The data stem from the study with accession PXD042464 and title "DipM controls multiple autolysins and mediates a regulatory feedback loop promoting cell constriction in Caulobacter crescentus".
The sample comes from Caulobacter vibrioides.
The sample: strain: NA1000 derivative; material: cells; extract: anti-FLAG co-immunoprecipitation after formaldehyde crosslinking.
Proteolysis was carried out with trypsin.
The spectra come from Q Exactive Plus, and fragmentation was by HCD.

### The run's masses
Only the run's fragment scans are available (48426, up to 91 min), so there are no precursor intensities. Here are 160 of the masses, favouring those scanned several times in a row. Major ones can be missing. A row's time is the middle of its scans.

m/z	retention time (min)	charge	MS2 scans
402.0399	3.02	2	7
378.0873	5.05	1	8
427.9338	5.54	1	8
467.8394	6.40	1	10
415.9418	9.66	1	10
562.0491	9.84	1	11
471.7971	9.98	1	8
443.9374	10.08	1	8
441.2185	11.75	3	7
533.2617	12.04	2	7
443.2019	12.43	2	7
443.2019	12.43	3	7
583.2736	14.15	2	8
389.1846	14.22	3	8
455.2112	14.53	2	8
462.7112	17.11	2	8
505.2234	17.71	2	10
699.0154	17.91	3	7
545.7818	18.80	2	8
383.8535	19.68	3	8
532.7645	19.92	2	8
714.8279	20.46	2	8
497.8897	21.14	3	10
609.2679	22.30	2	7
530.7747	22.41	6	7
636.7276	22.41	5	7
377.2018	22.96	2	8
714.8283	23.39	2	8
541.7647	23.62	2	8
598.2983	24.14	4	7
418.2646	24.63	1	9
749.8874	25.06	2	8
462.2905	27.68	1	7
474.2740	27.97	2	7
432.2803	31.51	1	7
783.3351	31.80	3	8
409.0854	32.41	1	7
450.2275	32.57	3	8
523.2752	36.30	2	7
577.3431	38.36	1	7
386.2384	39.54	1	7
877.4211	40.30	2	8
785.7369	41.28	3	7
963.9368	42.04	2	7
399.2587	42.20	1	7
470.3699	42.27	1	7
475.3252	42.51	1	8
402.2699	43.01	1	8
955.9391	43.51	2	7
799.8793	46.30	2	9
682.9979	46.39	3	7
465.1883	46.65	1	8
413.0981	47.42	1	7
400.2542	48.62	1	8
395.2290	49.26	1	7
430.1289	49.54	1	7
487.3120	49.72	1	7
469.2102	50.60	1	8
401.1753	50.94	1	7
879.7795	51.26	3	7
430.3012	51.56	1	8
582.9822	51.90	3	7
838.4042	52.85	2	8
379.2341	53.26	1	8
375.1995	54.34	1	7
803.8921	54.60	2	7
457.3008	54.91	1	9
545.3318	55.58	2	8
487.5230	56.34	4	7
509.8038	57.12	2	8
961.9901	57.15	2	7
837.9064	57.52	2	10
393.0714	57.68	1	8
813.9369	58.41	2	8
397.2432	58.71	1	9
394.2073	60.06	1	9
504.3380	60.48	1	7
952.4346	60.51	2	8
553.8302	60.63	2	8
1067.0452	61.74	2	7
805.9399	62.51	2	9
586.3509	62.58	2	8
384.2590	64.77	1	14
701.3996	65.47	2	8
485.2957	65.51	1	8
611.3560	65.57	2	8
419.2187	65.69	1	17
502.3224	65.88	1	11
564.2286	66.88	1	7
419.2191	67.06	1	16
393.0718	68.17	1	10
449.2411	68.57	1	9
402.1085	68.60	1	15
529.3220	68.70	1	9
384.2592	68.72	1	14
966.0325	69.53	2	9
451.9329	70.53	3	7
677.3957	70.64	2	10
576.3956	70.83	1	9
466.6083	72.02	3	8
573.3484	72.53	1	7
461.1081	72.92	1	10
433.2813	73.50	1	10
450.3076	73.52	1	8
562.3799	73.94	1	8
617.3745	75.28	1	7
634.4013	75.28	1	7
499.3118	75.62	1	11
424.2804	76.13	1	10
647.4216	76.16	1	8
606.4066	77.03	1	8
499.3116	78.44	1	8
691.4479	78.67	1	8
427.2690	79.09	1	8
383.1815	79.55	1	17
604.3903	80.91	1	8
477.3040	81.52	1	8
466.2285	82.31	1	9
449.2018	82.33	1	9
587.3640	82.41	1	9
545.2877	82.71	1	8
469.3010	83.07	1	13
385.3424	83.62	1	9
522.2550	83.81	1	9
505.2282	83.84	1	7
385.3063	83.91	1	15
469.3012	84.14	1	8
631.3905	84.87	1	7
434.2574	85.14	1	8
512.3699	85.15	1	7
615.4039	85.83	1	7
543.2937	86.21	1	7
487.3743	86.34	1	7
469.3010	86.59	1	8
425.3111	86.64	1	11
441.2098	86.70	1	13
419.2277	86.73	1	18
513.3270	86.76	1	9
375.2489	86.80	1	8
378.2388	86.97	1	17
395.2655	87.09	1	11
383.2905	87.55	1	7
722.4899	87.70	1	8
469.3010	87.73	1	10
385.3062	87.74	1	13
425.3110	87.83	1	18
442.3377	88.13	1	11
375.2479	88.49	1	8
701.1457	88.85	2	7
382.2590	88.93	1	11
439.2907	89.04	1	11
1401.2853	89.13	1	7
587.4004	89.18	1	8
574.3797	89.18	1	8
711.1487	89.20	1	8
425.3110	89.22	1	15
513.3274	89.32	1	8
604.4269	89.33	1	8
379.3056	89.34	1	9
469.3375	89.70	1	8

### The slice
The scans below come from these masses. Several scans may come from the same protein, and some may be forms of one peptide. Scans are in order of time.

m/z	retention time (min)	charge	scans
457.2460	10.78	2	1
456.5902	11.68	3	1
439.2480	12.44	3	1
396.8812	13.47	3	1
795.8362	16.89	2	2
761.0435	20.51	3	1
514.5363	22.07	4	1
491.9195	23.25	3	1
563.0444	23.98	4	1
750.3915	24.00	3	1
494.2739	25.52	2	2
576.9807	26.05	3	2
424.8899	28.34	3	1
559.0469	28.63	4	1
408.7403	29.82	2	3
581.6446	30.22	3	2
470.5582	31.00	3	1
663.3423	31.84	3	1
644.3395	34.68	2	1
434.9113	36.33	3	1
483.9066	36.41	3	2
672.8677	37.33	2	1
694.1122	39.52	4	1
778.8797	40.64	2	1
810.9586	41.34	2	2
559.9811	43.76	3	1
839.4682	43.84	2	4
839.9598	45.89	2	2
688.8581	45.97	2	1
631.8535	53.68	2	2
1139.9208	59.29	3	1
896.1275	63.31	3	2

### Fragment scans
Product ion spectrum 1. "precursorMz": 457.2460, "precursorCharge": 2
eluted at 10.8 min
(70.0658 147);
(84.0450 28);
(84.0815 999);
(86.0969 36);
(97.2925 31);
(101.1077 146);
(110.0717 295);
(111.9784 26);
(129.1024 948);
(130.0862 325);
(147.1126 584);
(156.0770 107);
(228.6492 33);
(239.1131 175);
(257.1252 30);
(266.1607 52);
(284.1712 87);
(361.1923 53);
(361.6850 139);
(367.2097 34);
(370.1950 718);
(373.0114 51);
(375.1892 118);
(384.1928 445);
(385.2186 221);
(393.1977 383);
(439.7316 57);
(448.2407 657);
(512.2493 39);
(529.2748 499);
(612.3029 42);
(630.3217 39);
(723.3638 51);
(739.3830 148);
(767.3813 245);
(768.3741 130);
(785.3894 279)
Peptide call: KREDTHK, high, 99%
Fragment annotation: imm. E-H2O (84.0450), imm. K-NH3 (84.0815), a1 (101.1077), imm. H (110.0717), y1-H2O (129.1024), y1-NH3 (130.0862), y1 (147.1126), int. TH (239.1131), y2-H2O (266.1607), y2 (284.1712), y3-H2O (367.2097), b6-H2O^2 (375.1892), b6^2 (384.1928), y3 (385.2186), y6^2 (393.1977), parent-H2O^2 (448.2407), b4-NH3 (512.2493), b4 (529.2748), b5 (630.3217), a6 (739.3830), b6 (767.3813), y6 (785.3894)

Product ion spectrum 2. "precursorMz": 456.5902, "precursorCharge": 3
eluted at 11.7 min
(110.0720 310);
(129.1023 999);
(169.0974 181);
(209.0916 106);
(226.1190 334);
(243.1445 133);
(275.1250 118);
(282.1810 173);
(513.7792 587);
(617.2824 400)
Peptide call: NKVPALKGC(cam)PQR, fairly high, 90%
Fragment annotation: int. PA (169.0974), b2-NH3 (226.1190), b2 (243.1445), int. PAL (282.1810), y9^2 (513.7792), y5 (617.2824)

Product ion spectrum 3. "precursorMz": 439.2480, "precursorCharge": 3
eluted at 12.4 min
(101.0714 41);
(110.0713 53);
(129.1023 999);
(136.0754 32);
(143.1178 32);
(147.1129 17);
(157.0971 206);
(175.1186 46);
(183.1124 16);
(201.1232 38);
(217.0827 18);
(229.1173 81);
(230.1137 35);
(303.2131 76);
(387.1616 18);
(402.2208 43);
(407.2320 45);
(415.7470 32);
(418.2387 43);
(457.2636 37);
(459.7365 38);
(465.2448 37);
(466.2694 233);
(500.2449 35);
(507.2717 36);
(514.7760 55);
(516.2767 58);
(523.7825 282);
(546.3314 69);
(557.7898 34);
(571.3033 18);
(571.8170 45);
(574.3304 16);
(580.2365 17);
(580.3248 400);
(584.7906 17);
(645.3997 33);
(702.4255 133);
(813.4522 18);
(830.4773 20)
Peptide call: GVLDTQGVKDRK, high, 99%
Fragment annotation: imm. Q (101.0714), a2 (129.1023), y1 (147.1129), b2 (157.0971), int. LD-CO (201.1232), int. DT (217.0827), int. LD (229.1173), int. TQ (230.1137), y2 (303.2131), y7-NH3^2 (407.2320), y7^2 (415.7470), y3 (418.2387), y8-H2O^2 (457.2636), y8^2 (466.2694), b10^2 (507.2717), y9-H2O^2 (514.7760), y9^2 (523.7825), y4 (546.3314), y10-NH3^2 (571.8170), y10^2 (580.3248), y5 (645.3997), y6 (702.4255), y7-NH3 (813.4522), y7 (830.4773)

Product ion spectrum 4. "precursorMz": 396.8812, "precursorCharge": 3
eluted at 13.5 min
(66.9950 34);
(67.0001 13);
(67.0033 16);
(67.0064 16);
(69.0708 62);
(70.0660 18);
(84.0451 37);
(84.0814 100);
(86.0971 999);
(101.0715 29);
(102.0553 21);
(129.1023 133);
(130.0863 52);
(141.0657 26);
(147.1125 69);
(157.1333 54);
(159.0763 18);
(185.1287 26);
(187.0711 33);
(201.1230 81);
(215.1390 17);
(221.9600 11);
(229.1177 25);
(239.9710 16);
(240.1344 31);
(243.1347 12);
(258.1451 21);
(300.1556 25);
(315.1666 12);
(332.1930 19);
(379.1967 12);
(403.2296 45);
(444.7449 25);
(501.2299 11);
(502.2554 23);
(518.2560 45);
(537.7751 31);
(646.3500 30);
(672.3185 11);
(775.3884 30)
Peptide call: IADLEKDAGQK as its M+1 isotope, fairly high, 90%
Fragment annotation: imm. E-H2O (84.0451), imm. K-NH3 (84.0814), imm. L/I (86.0971), imm. Q (101.0715), imm. E (102.0553), y1-H2O (129.1023), y1-NH3 (130.0863), y1 (147.1125), a2 (157.1333), int. AD-CO (159.0763), b2 (185.1287), int. AD (187.0711), int. DL-CO (201.1230), int. LE-CO (215.1390), int. DL (229.1177), int. LE (243.1347), y2-NH3 (258.1451), b3 (300.1556), y3-NH3 (315.1666), y3 (332.1930), y7-H2O^2 (379.1967), y4 (403.2296), y8^2 (444.7449), y5-NH3 (501.2299), y9^2 (502.2554), y5 (518.2560), y10^2 (537.7751), y6 (646.3500), y7 (775.3884)

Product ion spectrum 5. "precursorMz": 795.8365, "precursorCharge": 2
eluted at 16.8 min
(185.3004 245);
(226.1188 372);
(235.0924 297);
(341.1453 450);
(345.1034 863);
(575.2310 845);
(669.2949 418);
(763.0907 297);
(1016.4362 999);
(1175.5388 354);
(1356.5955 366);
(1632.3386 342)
Peptide call: DNDAPRPYSPQDSE, fairly high, 90%
Fragment annotation: int. PQ (226.1188), y2 (235.0924), int. PQD (341.1453), b3 (345.1034), y5 (575.2310), b6 (669.2949), b9 (1016.4362), y10 (1175.5388), b12 (1356.5955)

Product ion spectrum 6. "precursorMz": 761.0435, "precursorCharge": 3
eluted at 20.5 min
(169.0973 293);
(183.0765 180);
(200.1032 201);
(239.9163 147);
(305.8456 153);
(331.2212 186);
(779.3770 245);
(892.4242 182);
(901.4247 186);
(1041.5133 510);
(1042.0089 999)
Peptide call: AQPAIQDASQDSAVTPSPADRR, low, 60%
Fragment annotation: int. PA (169.0973), b2-NH3 (183.0765), b2 (200.1032), y2 (331.2212), y15^2 (779.3770), y17-NH3^2 (892.4242), y20^2 (1041.5133), y20^2+i (1042.0089)

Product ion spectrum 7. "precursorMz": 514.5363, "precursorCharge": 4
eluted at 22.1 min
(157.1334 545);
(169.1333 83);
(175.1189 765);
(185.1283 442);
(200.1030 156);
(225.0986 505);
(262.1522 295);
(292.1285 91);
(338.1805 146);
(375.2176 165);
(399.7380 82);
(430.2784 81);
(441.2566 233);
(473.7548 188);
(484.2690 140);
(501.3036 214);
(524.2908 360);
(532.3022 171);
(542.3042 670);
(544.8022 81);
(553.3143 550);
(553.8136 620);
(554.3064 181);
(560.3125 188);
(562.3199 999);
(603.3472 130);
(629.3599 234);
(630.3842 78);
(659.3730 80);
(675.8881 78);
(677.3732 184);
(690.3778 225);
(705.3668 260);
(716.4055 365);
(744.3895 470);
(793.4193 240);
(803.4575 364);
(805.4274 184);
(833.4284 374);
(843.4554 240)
Peptide call: RVGGATYQVPVEVRPDRR, fairly high, 90%
Fragment annotation: y1 (175.1189), int. YQ (292.1285), y9^3 (375.2176), y6^2 (399.7380), b5 (441.2566), b6-H2O (524.2908), b6 (542.3042), y9-H2O^2 (553.3143), y9-H2O^2+i (553.8136), y9^2 (562.3199), y11^2 (675.8881), a7 (677.3732), b7 (705.3668), a8 (805.4274), b8 (833.4284), y14^2 (843.4554)

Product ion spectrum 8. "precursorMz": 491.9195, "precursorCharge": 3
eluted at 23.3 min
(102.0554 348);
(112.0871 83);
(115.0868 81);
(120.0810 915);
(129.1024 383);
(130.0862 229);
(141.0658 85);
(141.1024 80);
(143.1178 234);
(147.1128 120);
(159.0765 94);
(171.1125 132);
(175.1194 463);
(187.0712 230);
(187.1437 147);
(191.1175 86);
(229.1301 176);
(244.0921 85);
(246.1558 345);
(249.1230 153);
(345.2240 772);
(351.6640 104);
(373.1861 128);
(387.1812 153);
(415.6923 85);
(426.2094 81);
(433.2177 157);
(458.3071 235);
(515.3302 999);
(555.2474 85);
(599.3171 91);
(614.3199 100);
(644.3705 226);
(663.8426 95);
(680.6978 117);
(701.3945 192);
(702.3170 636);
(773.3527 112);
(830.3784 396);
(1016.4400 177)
Peptide call: FERPGDAGEGLVAR, high, 99%
Fragment annotation: imm. E (102.0554), imm. R-NH3 (112.0871), imm. F (120.0810), int. GL-CO (143.1178), int. DA-CO (159.0765), int. GL (171.1125), y1 (175.1194), int. DA (187.0712), y2-NH3 (229.1301), int. GDA (244.0921), y2 (246.1558), a2 (249.1230), y3 (345.2240), b6^2 (351.6640), b7^2 (387.1812), b8^2 (415.6923), int. RPGD (426.2094), b3 (433.2177), y4 (458.3071), y5 (515.3302), y12^2 (599.3171), y6 (644.3705), y13^2 (663.8426), y7 (701.3945), b6 (702.3170), b7 (773.3527), b8 (830.3784), b10 (1016.4400)

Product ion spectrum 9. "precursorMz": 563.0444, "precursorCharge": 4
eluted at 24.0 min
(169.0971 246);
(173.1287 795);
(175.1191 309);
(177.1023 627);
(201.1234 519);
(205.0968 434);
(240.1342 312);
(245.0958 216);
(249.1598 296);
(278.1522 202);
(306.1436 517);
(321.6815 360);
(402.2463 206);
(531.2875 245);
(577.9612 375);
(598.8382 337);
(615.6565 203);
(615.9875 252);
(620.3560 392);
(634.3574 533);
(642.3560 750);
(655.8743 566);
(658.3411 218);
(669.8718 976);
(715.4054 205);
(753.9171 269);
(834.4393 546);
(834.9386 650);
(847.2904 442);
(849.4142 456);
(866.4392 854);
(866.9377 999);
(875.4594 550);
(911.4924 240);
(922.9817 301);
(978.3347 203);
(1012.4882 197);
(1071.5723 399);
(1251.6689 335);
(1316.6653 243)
Peptide call: VTGFLGSGSKPM(ox)PVSEKEVQR, fairly high, 90%
Fragment annotation: a2 (173.1287), y1 (175.1191), b2 (201.1234), b3-H2O (240.1342), int. TGF (306.1436), y5-NH3^2 (321.6815), y3 (402.2463), y4 (531.2875), y16^3 (577.9612), y17^3 (615.6565), y17^3+i (615.9875), y5-NH3 (642.3560), y11^2 (658.3411), y16-CH4SO^2 (834.4393), y16-CH4SO^2+i (834.9386), y16^2 (866.4392), y16^2+i (866.9377), y7 (875.4594), y17^2 (922.9817), y9 (1071.5723), y11-CH4SO (1251.6689)

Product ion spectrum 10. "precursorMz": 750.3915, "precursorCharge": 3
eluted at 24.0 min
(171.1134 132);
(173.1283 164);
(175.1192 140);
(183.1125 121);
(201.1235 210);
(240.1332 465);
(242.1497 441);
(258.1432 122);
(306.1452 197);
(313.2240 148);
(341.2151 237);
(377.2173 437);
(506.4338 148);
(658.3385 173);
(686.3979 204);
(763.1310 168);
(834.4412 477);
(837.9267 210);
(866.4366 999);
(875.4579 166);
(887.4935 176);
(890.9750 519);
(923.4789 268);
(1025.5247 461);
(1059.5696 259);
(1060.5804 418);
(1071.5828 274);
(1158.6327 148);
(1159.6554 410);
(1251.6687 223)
Same neutral mass as scan 9, in a different charge state and at about the same time. The peaks in common include scan 9's b2, y1, y7, y9, y11^2 and y16^2.
Peptide call: VTGFLGSGSKPM(ox)PVSEKEVQR, fairly high, 90%
Fragment annotation: a2 (173.1283), y1 (175.1192), b2-H2O (183.1125), b2 (201.1235), b3-H2O (240.1332), b3 (258.1432), int. TGF (306.1452), y11^2 (658.3385), y16-CH4SO^2 (834.4412), y15^2 (837.9267), y16^2 (866.4366), y7 (875.4579), y9 (1071.5828), y11-CH4SO (1251.6687)

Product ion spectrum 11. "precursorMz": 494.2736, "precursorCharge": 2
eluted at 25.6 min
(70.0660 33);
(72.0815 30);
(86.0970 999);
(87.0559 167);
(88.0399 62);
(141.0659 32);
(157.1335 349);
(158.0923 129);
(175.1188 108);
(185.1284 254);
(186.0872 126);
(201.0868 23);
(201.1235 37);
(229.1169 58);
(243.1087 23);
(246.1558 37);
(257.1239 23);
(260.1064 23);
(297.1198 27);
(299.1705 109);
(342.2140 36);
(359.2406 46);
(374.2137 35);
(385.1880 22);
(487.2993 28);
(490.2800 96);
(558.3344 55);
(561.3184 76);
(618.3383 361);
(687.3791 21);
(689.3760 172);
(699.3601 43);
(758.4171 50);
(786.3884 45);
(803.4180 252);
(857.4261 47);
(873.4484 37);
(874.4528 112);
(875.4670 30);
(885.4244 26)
Peptide call: LANAGAMLAR, high, 99%
Fragment annotation: imm. L/I (86.0970), imm. N (87.0559), a2 (157.1335), y1-NH3 (158.0923), y1 (175.1188), b2 (185.1284), int. AN (186.0872), int. NAG (243.1087), y2 (246.1558), int. ANA (257.1239), int. GAM (260.1064), b3 (299.1705), y3-NH3 (342.2140), y3 (359.2406), y4 (490.2800), y5 (561.3184), y6 (618.3383), y7 (689.3760), y8-NH3 (786.3884), y8 (803.4180), y9-NH3 (857.4261), y9 (874.4528)

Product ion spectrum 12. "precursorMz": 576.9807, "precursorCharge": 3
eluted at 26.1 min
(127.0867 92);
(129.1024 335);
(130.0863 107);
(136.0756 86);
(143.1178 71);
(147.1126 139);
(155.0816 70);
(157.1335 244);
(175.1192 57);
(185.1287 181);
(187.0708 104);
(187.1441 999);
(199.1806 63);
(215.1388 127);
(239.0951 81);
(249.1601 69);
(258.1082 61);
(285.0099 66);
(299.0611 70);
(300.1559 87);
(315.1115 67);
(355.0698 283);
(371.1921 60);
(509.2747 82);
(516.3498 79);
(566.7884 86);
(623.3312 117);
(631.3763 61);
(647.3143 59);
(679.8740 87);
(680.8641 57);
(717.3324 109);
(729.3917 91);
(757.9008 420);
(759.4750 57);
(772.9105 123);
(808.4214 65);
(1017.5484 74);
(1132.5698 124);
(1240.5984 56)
Peptide call: LAGELLDASNNRGTAVK, high, 99%
Fragment annotation: y1-H2O (129.1024), y1-NH3 (130.0863), y1 (147.1126), a2 (157.1335), b2 (185.1287), int. AGE (258.1082), int. GEL (300.1559), b4 (371.1921), y10^2 (509.2747), y11^2 (566.7884), y12^2 (623.3312), y13^2 (679.8740), y15^2 (772.9105), y16^2 (808.4214), y10 (1017.5484), y11 (1132.5698)

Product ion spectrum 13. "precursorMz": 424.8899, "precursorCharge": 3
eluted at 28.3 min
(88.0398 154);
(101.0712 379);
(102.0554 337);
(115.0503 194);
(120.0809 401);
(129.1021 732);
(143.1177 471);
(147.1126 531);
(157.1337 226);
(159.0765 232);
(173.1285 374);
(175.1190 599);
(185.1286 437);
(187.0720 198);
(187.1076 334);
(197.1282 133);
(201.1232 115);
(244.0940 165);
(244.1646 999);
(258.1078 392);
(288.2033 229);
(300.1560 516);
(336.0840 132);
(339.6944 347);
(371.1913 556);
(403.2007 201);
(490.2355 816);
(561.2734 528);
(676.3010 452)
Against scan 12, this peptide measures about 456.27 Da lighter. Recurring here: that scan's b2 and b4. Shifted by that mass: that scan's y10 to 561.2734 (y5 here), y11 to 676.3010 (y6 here).
Peptide call: LAGELLDASNNR, high, 99%
Fragment annotation: imm. D (88.0398), imm. E (102.0554), a2 (157.1337), y1 (175.1190), b2 (185.1286), int. AGE (258.1078), int. GEL (300.1560), b4 (371.1913), y3 (403.2007), y4 (490.2355), y5 (561.2734), y6 (676.3010)

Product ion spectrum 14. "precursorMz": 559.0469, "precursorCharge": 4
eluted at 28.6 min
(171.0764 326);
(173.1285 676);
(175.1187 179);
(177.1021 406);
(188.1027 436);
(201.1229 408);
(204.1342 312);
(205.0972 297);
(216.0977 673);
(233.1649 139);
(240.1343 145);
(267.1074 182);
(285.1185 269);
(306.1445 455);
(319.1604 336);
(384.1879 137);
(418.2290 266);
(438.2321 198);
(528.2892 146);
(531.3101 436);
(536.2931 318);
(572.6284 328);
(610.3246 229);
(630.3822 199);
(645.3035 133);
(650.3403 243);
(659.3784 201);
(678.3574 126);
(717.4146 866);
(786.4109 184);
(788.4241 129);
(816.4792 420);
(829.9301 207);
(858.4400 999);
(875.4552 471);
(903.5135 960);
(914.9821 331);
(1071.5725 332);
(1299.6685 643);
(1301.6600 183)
Against scan 9, this peptide measures about 15.99 Da lighter. The peaks in common include that scan's b2, y1, y7 and y9. Shifted by that mass, divided by the ion's charge: scan 9's y11^2 to 650.3403, y16^2 to 858.4400, y16^3 to 572.6284, y17^2 to 914.9821, y17^3 to 610.3246.
Peptide call: VTGFLGSGSKPMPVSEKEVQR, high, 99%
Fragment annotation: a2 (173.1285), y1 (175.1187), int. GF-CO (177.1021), b2 (201.1229), int. GF (205.0972), b3-H2O (240.1343), int. TGF (306.1445), y7^2 (438.2321), y9^2 (536.2931), y16^3 (572.6284), y17^3 (610.3246), y11^2 (650.3403), y5 (659.3784), y19^3 (678.3574), y14^2 (786.4109), y6 (788.4241), y15^2 (829.9301), y16^2 (858.4400), y7 (875.4552), y17^2 (914.9821), y9 (1071.5725), y11 (1299.6685)
Probably co-isolated: NTSVSVLVDGK (2+, m/z 559.81): y2 (204.1342), b2 (216.0977), y3 (319.1604), y4 (418.2290), y5 (531.3101), y6 (630.3822), y7 (717.4146), y8 (816.4792), y9 (903.5135)

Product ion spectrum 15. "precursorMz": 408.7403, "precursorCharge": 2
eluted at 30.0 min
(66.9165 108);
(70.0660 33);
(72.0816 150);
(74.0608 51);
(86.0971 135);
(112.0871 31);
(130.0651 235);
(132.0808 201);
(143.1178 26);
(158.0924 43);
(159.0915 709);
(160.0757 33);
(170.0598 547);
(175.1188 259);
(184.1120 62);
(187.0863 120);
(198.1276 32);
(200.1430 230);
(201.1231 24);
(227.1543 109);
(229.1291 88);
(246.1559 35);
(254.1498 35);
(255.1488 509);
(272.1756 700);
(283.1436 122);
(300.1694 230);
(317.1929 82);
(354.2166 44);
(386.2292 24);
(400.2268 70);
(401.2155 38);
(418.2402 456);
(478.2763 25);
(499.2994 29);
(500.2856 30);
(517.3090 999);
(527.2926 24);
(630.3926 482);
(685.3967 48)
Peptide call: WLVTAAR, high, 99%
Fragment annotation: imm. V (72.0816), imm. T (74.0608), imm. L/I (86.0971), imm. R-NH3 (112.0871), y1-NH3 (158.0924), imm. W (159.0915), y1 (175.1188), int. VT (201.1231), y2-NH3 (229.1291), y2 (246.1559), a2 (272.1756), b2 (300.1694), y3 (317.1929), parent-NH3^2 (400.2268), y4-NH3 (401.2155), y4 (418.2402), y5-H2O (499.2994), b4 (500.2856), y5 (517.3090), y6 (630.3926)

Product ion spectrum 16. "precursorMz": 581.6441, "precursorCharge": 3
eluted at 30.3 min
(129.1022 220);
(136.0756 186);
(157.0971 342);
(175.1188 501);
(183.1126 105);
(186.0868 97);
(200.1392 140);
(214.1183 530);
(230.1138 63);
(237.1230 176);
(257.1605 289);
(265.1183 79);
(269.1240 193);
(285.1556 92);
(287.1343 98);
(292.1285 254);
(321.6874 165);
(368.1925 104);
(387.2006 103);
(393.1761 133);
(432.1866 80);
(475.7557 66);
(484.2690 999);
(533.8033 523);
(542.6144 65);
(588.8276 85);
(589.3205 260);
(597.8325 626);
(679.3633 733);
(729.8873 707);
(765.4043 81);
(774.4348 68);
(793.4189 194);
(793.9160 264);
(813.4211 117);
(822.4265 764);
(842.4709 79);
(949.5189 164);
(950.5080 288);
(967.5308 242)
Peptide call: VGGATYQVPVEVRPDR, high, 99%
Fragment annotation: a2 (129.1022), imm. Y (136.0756), b2 (157.0971), y1 (175.1188), int. GGA (186.0868), b3 (214.1183), int. GAT (230.1138), int. TY-CO (237.1230), a4 (257.1605), int. TY (265.1183), b4 (285.1556), int. GGAT (287.1343), int. YQ (292.1285), y5^2 (321.6874), b5-H2O (368.1925), y3 (387.2006), int. TYQ (393.1761), y8-NH3^2 (475.7557), y8^2 (484.2690), y9^2 (533.8033), y10-H2O^2 (588.8276), y10-NH3^2 (589.3205), y10^2 (597.8325), y11^2 (679.3633), y12^2 (729.8873), y13^2 (765.4043), y14^2 (793.9160), y15-H2O^2 (813.4211), y15^2 (822.4265), y8-H2O (949.5189), y8-NH3 (950.5080), y8 (967.5308)

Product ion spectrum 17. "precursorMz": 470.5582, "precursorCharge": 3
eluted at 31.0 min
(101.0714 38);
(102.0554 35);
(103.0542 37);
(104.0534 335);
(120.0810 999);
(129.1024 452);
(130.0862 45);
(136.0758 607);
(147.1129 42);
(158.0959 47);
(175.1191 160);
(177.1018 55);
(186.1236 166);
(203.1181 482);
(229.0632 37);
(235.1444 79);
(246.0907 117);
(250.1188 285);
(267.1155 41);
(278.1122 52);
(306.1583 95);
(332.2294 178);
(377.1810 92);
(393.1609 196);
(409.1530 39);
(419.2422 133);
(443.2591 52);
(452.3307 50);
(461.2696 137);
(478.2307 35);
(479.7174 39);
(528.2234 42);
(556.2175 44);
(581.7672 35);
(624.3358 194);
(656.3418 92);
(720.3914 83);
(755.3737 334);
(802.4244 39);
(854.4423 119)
Peptide call: FMNYVMYEGKK, high, 99%
Fragment annotation: imm. E (102.0554), imm. M (104.0534), imm. F (120.0810), y1-H2O (129.1024), y1-NH3 (130.0862), imm. Y (136.0758), y1 (147.1129), int. GK (186.1236), int. MN (246.0907), int. NY-CO (250.1188), int. NY (278.1122), y3 (332.2294), int. NYV (377.1810), b3 (393.1609), int. MNY (409.1530), y4-H2O (443.2591), y4 (461.2696), int. YEGK (478.2307), a4 (528.2234), b4 (556.2175), y5 (624.3358), y6 (755.3737), y7 (854.4423)

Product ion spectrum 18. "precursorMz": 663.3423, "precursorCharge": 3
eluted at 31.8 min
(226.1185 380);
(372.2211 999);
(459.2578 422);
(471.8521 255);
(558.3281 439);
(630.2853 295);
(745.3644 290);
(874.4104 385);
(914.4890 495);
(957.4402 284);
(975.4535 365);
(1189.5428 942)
Peptide call: RLMESAGETVDLQVSPQK, fairly high, 90%
Fragment annotation: int. PQ (226.1185), y3 (372.2211), y4 (459.2578), y5 (558.3281), b7 (745.3644), b8 (874.4104), y8 (914.4890), b9-H2O (957.4402), b9 (975.4535), b11 (1189.5428)

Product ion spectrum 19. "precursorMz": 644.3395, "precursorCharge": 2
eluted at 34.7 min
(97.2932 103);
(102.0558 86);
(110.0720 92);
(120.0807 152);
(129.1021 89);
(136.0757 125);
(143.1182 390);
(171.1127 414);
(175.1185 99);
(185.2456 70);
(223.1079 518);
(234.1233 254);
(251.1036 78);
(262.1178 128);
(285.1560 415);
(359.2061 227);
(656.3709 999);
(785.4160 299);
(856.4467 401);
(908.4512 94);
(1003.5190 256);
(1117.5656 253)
Peptide call: AVNFAEPSISPR, high, 99%
Fragment annotation: imm. E (102.0558), imm. F (120.0807), a2 (143.1182), b2 (171.1127), y1 (175.1185), int. NF-CO (234.1233), int. NF (262.1178), b3 (285.1560), y3 (359.2061), y6 (656.3709), y7 (785.4160), y8 (856.4467), y9 (1003.5190), y10 (1117.5656)

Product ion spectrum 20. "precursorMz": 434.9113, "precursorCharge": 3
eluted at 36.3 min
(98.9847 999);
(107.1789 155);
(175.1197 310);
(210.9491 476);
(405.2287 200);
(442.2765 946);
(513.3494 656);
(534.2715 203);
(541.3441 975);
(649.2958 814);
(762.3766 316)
Peptide call: RATIVLDEMVR, high, 99%
Fragment annotation: y1 (175.1197), y3 (405.2287), b4 (442.2765), a5 (513.3494), y4 (534.2715), b5 (541.3441), y5 (649.2958), y6 (762.3766)

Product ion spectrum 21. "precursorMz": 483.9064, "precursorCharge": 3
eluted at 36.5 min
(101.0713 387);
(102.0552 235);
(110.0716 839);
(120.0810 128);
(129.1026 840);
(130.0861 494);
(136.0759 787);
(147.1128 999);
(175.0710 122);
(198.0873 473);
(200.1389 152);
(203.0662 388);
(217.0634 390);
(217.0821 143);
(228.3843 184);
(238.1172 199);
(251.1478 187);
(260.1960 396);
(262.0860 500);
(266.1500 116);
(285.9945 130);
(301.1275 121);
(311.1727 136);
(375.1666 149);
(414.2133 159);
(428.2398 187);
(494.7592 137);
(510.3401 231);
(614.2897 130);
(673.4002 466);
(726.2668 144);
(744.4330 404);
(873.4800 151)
Peptide call: M(ox)NLSDEAYHLIK, high, 99%
Fragment annotation: imm. E (102.0552), imm. H (110.0716), y1-H2O (129.1026), y1-NH3 (130.0861), imm. Y (136.0759), y1 (147.1128), int. SD-CO (175.0710), b2-CH4SO (198.0873), int. SD (203.0662), int. HL (251.1478), y2 (260.1960), b2 (262.0860), int. YH (301.1275), b3-CH4SO (311.1727), b3 (375.1666), int. YHL (414.2133), y7-H2O^2 (428.2398), y8^2 (494.7592), y4 (510.3401), y5 (673.4002), y6 (744.4330), y7 (873.4800)

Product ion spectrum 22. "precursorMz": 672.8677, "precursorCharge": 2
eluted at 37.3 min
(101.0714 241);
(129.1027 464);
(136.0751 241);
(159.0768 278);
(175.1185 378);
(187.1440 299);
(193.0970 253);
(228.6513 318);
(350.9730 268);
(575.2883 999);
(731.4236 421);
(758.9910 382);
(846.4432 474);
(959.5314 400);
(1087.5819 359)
Peptide call: TGVQLDWEIKR, high, 99%
Fragment annotation: imm. Q (101.0714), b2 (159.0768), y1 (175.1185), y5 (731.4236), y6 (846.4432), y7 (959.5314), y8 (1087.5819)

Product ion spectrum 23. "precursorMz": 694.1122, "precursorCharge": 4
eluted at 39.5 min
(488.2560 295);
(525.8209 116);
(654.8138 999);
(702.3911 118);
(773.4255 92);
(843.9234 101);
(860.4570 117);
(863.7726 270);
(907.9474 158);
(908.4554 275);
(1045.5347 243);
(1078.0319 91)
Peptide call: AITAEERDEAFRTPVQVSATLANQR, fairly high, 90%
Fragment annotation: y4 (488.2560), y6 (702.3911), y7 (773.4255), b15^2 (843.9234), y8 (860.4570), y23^3 (863.7726), b16^2 (907.9474), b16^2+i (908.4554), b20-H2O^2 (1078.0319)

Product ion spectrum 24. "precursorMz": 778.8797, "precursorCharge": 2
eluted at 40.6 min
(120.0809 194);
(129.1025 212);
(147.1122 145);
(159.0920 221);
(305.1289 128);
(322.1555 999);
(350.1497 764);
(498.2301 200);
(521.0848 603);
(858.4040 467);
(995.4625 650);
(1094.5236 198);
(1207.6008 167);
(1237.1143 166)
Peptide call: WYIVHAYSNFEK, fairly high, 90%
Fragment annotation: imm. F (120.0809), y1-H2O (129.1025), y1 (147.1122), imm. W (159.0920), a2 (322.1555), b2 (350.1497), y8^2 (498.2301), y7 (858.4040), y8 (995.4625), y9 (1094.5236), y10 (1207.6008)

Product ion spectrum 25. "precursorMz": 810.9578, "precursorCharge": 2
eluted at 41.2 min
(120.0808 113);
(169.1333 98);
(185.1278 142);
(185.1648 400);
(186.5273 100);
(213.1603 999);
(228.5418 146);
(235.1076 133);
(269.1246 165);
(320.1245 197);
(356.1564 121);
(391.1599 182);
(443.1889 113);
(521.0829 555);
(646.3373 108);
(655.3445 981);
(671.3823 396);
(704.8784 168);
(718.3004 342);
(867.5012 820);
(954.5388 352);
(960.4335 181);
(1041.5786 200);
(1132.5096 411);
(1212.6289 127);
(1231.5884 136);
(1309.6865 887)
Peptide call: VIVPGNSSPVPALSAGR, fairly high, 90%
Fragment annotation: int. AL (185.1278), a2 (185.1648), b2 (213.1603), int. PGN (269.1246), int. PGNS (356.1564), int. PGNSS (443.1889), y14-H2O^2 (646.3373), y14^2 (655.3445), y7 (671.3823), y15^2 (704.8784), y9 (867.5012), y10 (954.5388), y11 (1041.5786), y13 (1212.6289), y14 (1309.6865)

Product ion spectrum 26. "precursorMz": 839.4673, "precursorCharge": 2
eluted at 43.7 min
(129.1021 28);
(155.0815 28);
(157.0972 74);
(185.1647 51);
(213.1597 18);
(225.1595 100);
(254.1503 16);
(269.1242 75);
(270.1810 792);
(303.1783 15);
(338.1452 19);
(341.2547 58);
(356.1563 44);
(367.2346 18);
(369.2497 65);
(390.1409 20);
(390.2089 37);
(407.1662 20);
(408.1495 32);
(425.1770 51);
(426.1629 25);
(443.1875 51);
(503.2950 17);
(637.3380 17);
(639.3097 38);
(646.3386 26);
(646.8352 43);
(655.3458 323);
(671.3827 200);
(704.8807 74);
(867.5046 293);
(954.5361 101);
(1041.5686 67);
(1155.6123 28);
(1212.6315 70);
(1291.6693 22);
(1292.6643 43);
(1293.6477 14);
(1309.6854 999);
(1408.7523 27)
Against scan 25, this peptide measures about 57.02 Da heavier. Shared peaks include scan 25's y7, y9, y10, y11, y13, y14, y14^2 and y15^2. Moved by the same mass: that scan's b2 to 270.1810 (b3 here).
Peptide call: GVIVPGNSSPVPALSAGR, high, 99%
Fragment annotation: a2 (129.1021), int. PG (155.0815), b2 (157.0972), int. VI-CO (185.1647), int. VI (213.1597), int. VPG (254.1503), int. PGN (269.1242), b3 (270.1810), y3 (303.1783), a4 (341.2547), int. PGNS (356.1563), int. IVPG (367.2346), b4 (369.2497), y4 (390.2089), int. PGNSS (443.1875), y5 (503.2950), y14-H2O^2 (646.3386), y14-NH3^2 (646.8352), y14^2 (655.3458), y7 (671.3827), y15^2 (704.8807), y9 (867.5046), y10 (954.5361), y11 (1041.5686), y12 (1155.6123), y13 (1212.6315), y14-H2O (1291.6693), y14-NH3 (1292.6643), y14 (1309.6854), y15 (1408.7523)

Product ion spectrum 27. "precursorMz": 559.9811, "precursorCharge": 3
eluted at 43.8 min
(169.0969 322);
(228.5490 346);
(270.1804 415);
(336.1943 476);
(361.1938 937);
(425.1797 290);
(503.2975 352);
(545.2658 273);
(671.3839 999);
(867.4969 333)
The same neutral mass as scan 26, in a different charge state and at about the same time. Shared peaks include scan 26's b3, y5, y7 and y9.
Peptide call: GVIVPGNSSPVPALSAGR, low, 60%
Fragment annotation: int. PA (169.0969), b3 (270.1804), y7^2 (336.1943), y5 (503.2975), y7 (671.3839), y9 (867.4969)

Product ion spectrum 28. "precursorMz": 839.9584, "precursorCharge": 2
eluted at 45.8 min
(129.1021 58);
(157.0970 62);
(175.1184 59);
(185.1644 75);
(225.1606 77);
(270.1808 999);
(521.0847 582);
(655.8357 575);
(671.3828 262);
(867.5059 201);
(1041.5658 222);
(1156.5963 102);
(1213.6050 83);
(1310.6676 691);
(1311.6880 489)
Compared with scan 26, the neutral mass is about 0.98 Da heavier. Recurring here: scan 26's b2, b3, y7, y9 and y11. Shifted by that mass, divided by the ion's charge: that scan's y12 to 1156.5963, y13 to 1213.6050, y14 to 1310.6676, y14^2 to 655.8357.
Peptide call: GVIVPGN(deam)SSPVPALSAGR, high, 99%
Fragment annotation: a2 (129.1021), b2 (157.0970), y1 (175.1184), b3 (270.1808), y14^2 (655.8357), y7 (671.3828), y9 (867.5059), y11 (1041.5658), y12 (1156.5963), y13 (1213.6050), y14 (1310.6676)

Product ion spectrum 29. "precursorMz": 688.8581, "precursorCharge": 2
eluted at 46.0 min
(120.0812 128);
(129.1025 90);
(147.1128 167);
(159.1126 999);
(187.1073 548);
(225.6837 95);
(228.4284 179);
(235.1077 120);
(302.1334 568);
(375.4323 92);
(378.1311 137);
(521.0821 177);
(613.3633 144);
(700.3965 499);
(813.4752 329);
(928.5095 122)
Peptide call: SVDFDLSGGPAALK, high, 99%
Fragment annotation: imm. F (120.0812), y1-H2O (129.1025), y1 (147.1128), a2 (159.1126), b2 (187.1073), b3 (302.1334), int. DFD (378.1311), y7 (613.3633), y8 (700.3965), y9 (813.4752), y10 (928.5095)

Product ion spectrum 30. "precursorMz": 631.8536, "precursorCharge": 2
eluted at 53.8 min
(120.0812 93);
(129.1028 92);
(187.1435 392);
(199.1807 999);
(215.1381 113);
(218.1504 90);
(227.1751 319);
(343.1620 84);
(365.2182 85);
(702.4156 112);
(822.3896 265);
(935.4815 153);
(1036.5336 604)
Peptide call: ILTLDNDLFAK, high, 99%
Fragment annotation: imm. F (120.0812), y1-H2O (129.1028), int. LT-CO (187.1435), a2 (199.1807), int. LT (215.1381), y2 (218.1504), b2 (227.1751), int. LDN (343.1620), y3 (365.2182), y7 (822.3896), y8 (935.4815), y9 (1036.5336)

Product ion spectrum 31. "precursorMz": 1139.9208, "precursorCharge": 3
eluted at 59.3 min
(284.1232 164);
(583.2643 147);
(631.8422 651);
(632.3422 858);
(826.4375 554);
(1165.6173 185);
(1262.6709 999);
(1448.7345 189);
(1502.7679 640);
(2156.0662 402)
Peptide call: ISYRPGGVTAMIQGAPDALADAPPIEPVSAAPER, low, 60%
Fragment annotation: int. APD (284.1232), y12^2 (631.8422), y12^2+i (632.3422), y8 (826.4375), y11 (1165.6173), y12 (1262.6709), y14 (1448.7345), b15 (1502.7679), b22 (2156.0662)

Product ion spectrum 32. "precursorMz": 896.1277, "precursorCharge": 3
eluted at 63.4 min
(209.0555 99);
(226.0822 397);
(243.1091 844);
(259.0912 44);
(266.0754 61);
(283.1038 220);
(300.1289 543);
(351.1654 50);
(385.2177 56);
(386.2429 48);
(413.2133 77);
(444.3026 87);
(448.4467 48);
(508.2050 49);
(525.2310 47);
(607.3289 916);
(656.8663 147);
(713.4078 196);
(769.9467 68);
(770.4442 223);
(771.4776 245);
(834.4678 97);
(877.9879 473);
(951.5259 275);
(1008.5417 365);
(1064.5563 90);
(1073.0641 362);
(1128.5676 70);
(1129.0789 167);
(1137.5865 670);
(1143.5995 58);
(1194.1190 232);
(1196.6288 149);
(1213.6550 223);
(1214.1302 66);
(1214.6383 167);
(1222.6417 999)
Peptide call: NQGLEENFSEILVPTEDVVEIRR, high, 99%
Fragment annotation: b2-NH3 (226.0822), b2 (243.1091), int. EE (259.0912), b3-NH3 (283.1038), b3 (300.1289), a4 (385.2177), y6^2 (386.2429), b4 (413.2133), y3 (444.3026), b5-NH3 (525.2310), y10^2 (607.3289), y11^2 (656.8663), y12^2 (713.4078), y13^2 (769.9467), y6 (771.4776), y14^2 (834.4678), y15^2 (877.9879), y16^2 (951.5259), y17^2 (1008.5417), y18-NH3^2 (1064.5563), y18^2 (1073.0641), y19-H2O^2 (1128.5676), y19-NH3^2 (1129.0789), y19^2 (1137.5865), y20^2 (1194.1190), y10-NH3 (1196.6288), y10 (1213.6550), y21-NH3^2 (1214.1302), y21-NH3^2+i (1214.6383), y21^2 (1222.6417)

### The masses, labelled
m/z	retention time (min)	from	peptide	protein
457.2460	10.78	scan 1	KREDTHK	rpsG
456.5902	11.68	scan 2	NKVPALKGC(cam)PQR	rpsL
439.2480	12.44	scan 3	GVLDTQGVKDRK	rpsL
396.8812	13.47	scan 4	IADLEKDAGQK as its M+1 isotope	PspA/IM30 family regulatory protein (A0A0H3CC43)
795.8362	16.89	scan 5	DNDAPRPYSPQDSE	DEAD-box RNA helicase-like protein (A0A0H3C896)
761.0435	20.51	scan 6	AQPAIQDASQDSAVTPSPADRR (uncertain)	histidine kinase (A0A0H3C8P1), if the peptide is right
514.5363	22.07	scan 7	RVGGATYQVPVEVRPDRR	rpsG
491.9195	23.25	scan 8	FERPGDAGEGLVAR	dapB
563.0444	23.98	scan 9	VTGFLGSGSKPM(ox)PVSEKEVQR	nusG
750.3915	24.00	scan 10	VTGFLGSGSKPM(ox)PVSEKEVQR	nusG
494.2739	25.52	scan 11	LANAGAMLAR	Thiol:disulfide interchange protein dsbA (A0A0H3C562)
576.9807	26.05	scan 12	LAGELLDASNNRGTAVK	rpsG
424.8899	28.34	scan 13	LAGELLDASNNR	rpsG
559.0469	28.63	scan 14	VTGFLGSGSKPMPVSEKEVQR	nusG
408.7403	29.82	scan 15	WLVTAAR	rpsG
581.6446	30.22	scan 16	VGGATYQVPVEVRPDR	rpsG
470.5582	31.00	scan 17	FMNYVMYEGKK	rpsG
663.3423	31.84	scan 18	RLMESAGETVDLQVSPQK	dnaN
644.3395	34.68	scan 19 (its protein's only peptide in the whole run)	AVNFAEPSISPR	Uncharacterized protein (A0A0H3C788) (rests on one peptide)
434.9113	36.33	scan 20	RATIVLDEMVR	pbpX
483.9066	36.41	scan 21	M(ox)NLSDEAYHLIK	nusG
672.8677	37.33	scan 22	TGVQLDWEIKR	murB
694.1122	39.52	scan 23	AITAEERDEAFRTPVQVSATLANQR	pbpX
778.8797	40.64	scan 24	WYIVHAYSNFEK	nusG
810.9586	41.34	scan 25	VIVPGNSSPVPALSAGR	nuoB
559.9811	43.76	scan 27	GVIVPGNSSPVPALSAGR (uncertain)	nuoB, if the peptide is right
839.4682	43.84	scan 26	GVIVPGNSSPVPALSAGR	nuoB
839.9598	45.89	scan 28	GVIVPGN(deam)SSPVPALSAGR	nuoB
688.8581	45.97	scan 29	SVDFDLSGGPAALK	DUF2239 domain-containing protein (A0A0H3C9I6)
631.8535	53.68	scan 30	ILTLDNDLFAK	dnaN
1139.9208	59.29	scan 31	ISYRPGGVTAMIQGAPDALADAPPIEPVSAAPER (uncertain)	histidine kinase (A0A0H3CCT3), if the peptide is right
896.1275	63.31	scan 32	NQGLEENFSEILVPTEDVVEIRR	nusG

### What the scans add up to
- Scans 1, 7, 12, 13, 15, 16 and 17: 7 peptides of Small ribosomal subunit protein uS7 (rpsG, B8H415). These scans cover residues 26-36, 80-97, 104-110 and 121-144 of its 157 residues.
- Scans 2 and 3: 2 peptides of Small ribosomal subunit protein uS12 (rpsL, B8H416). These scans cover residues 19-30 and 100-111 of its 123 residues.
- Scans 9, 10, 14, 21, 24 and 32: 4 peptides of Transcription termination/antitermination protein NusG (nusG, A0A0H3CCY8). These scans cover residues 13-24, 36-58, 77-88 and 93-113 of its 185 residues.
- Scans 18 and 30: 2 peptides of Beta sliding clamp (dnaN, B8GXP6). These scans cover residues 211-228 and 261-271 of its 372 residues.
- Scans 20 and 23: 2 peptides of Multimodular transpeptidase-transglycosylase PbpX (pbpX, A0A0H3C6C5). These scans cover residues 236-246 and 249-273 of its 653 residues.
- Scans 25, 26 and 28: 2 peptides of NADH-quinone oxidoreductase subunit B (nuoB, B8GWV5). These scans cover residues 9-26 of its 200 residues. Scan 27 may belong here too.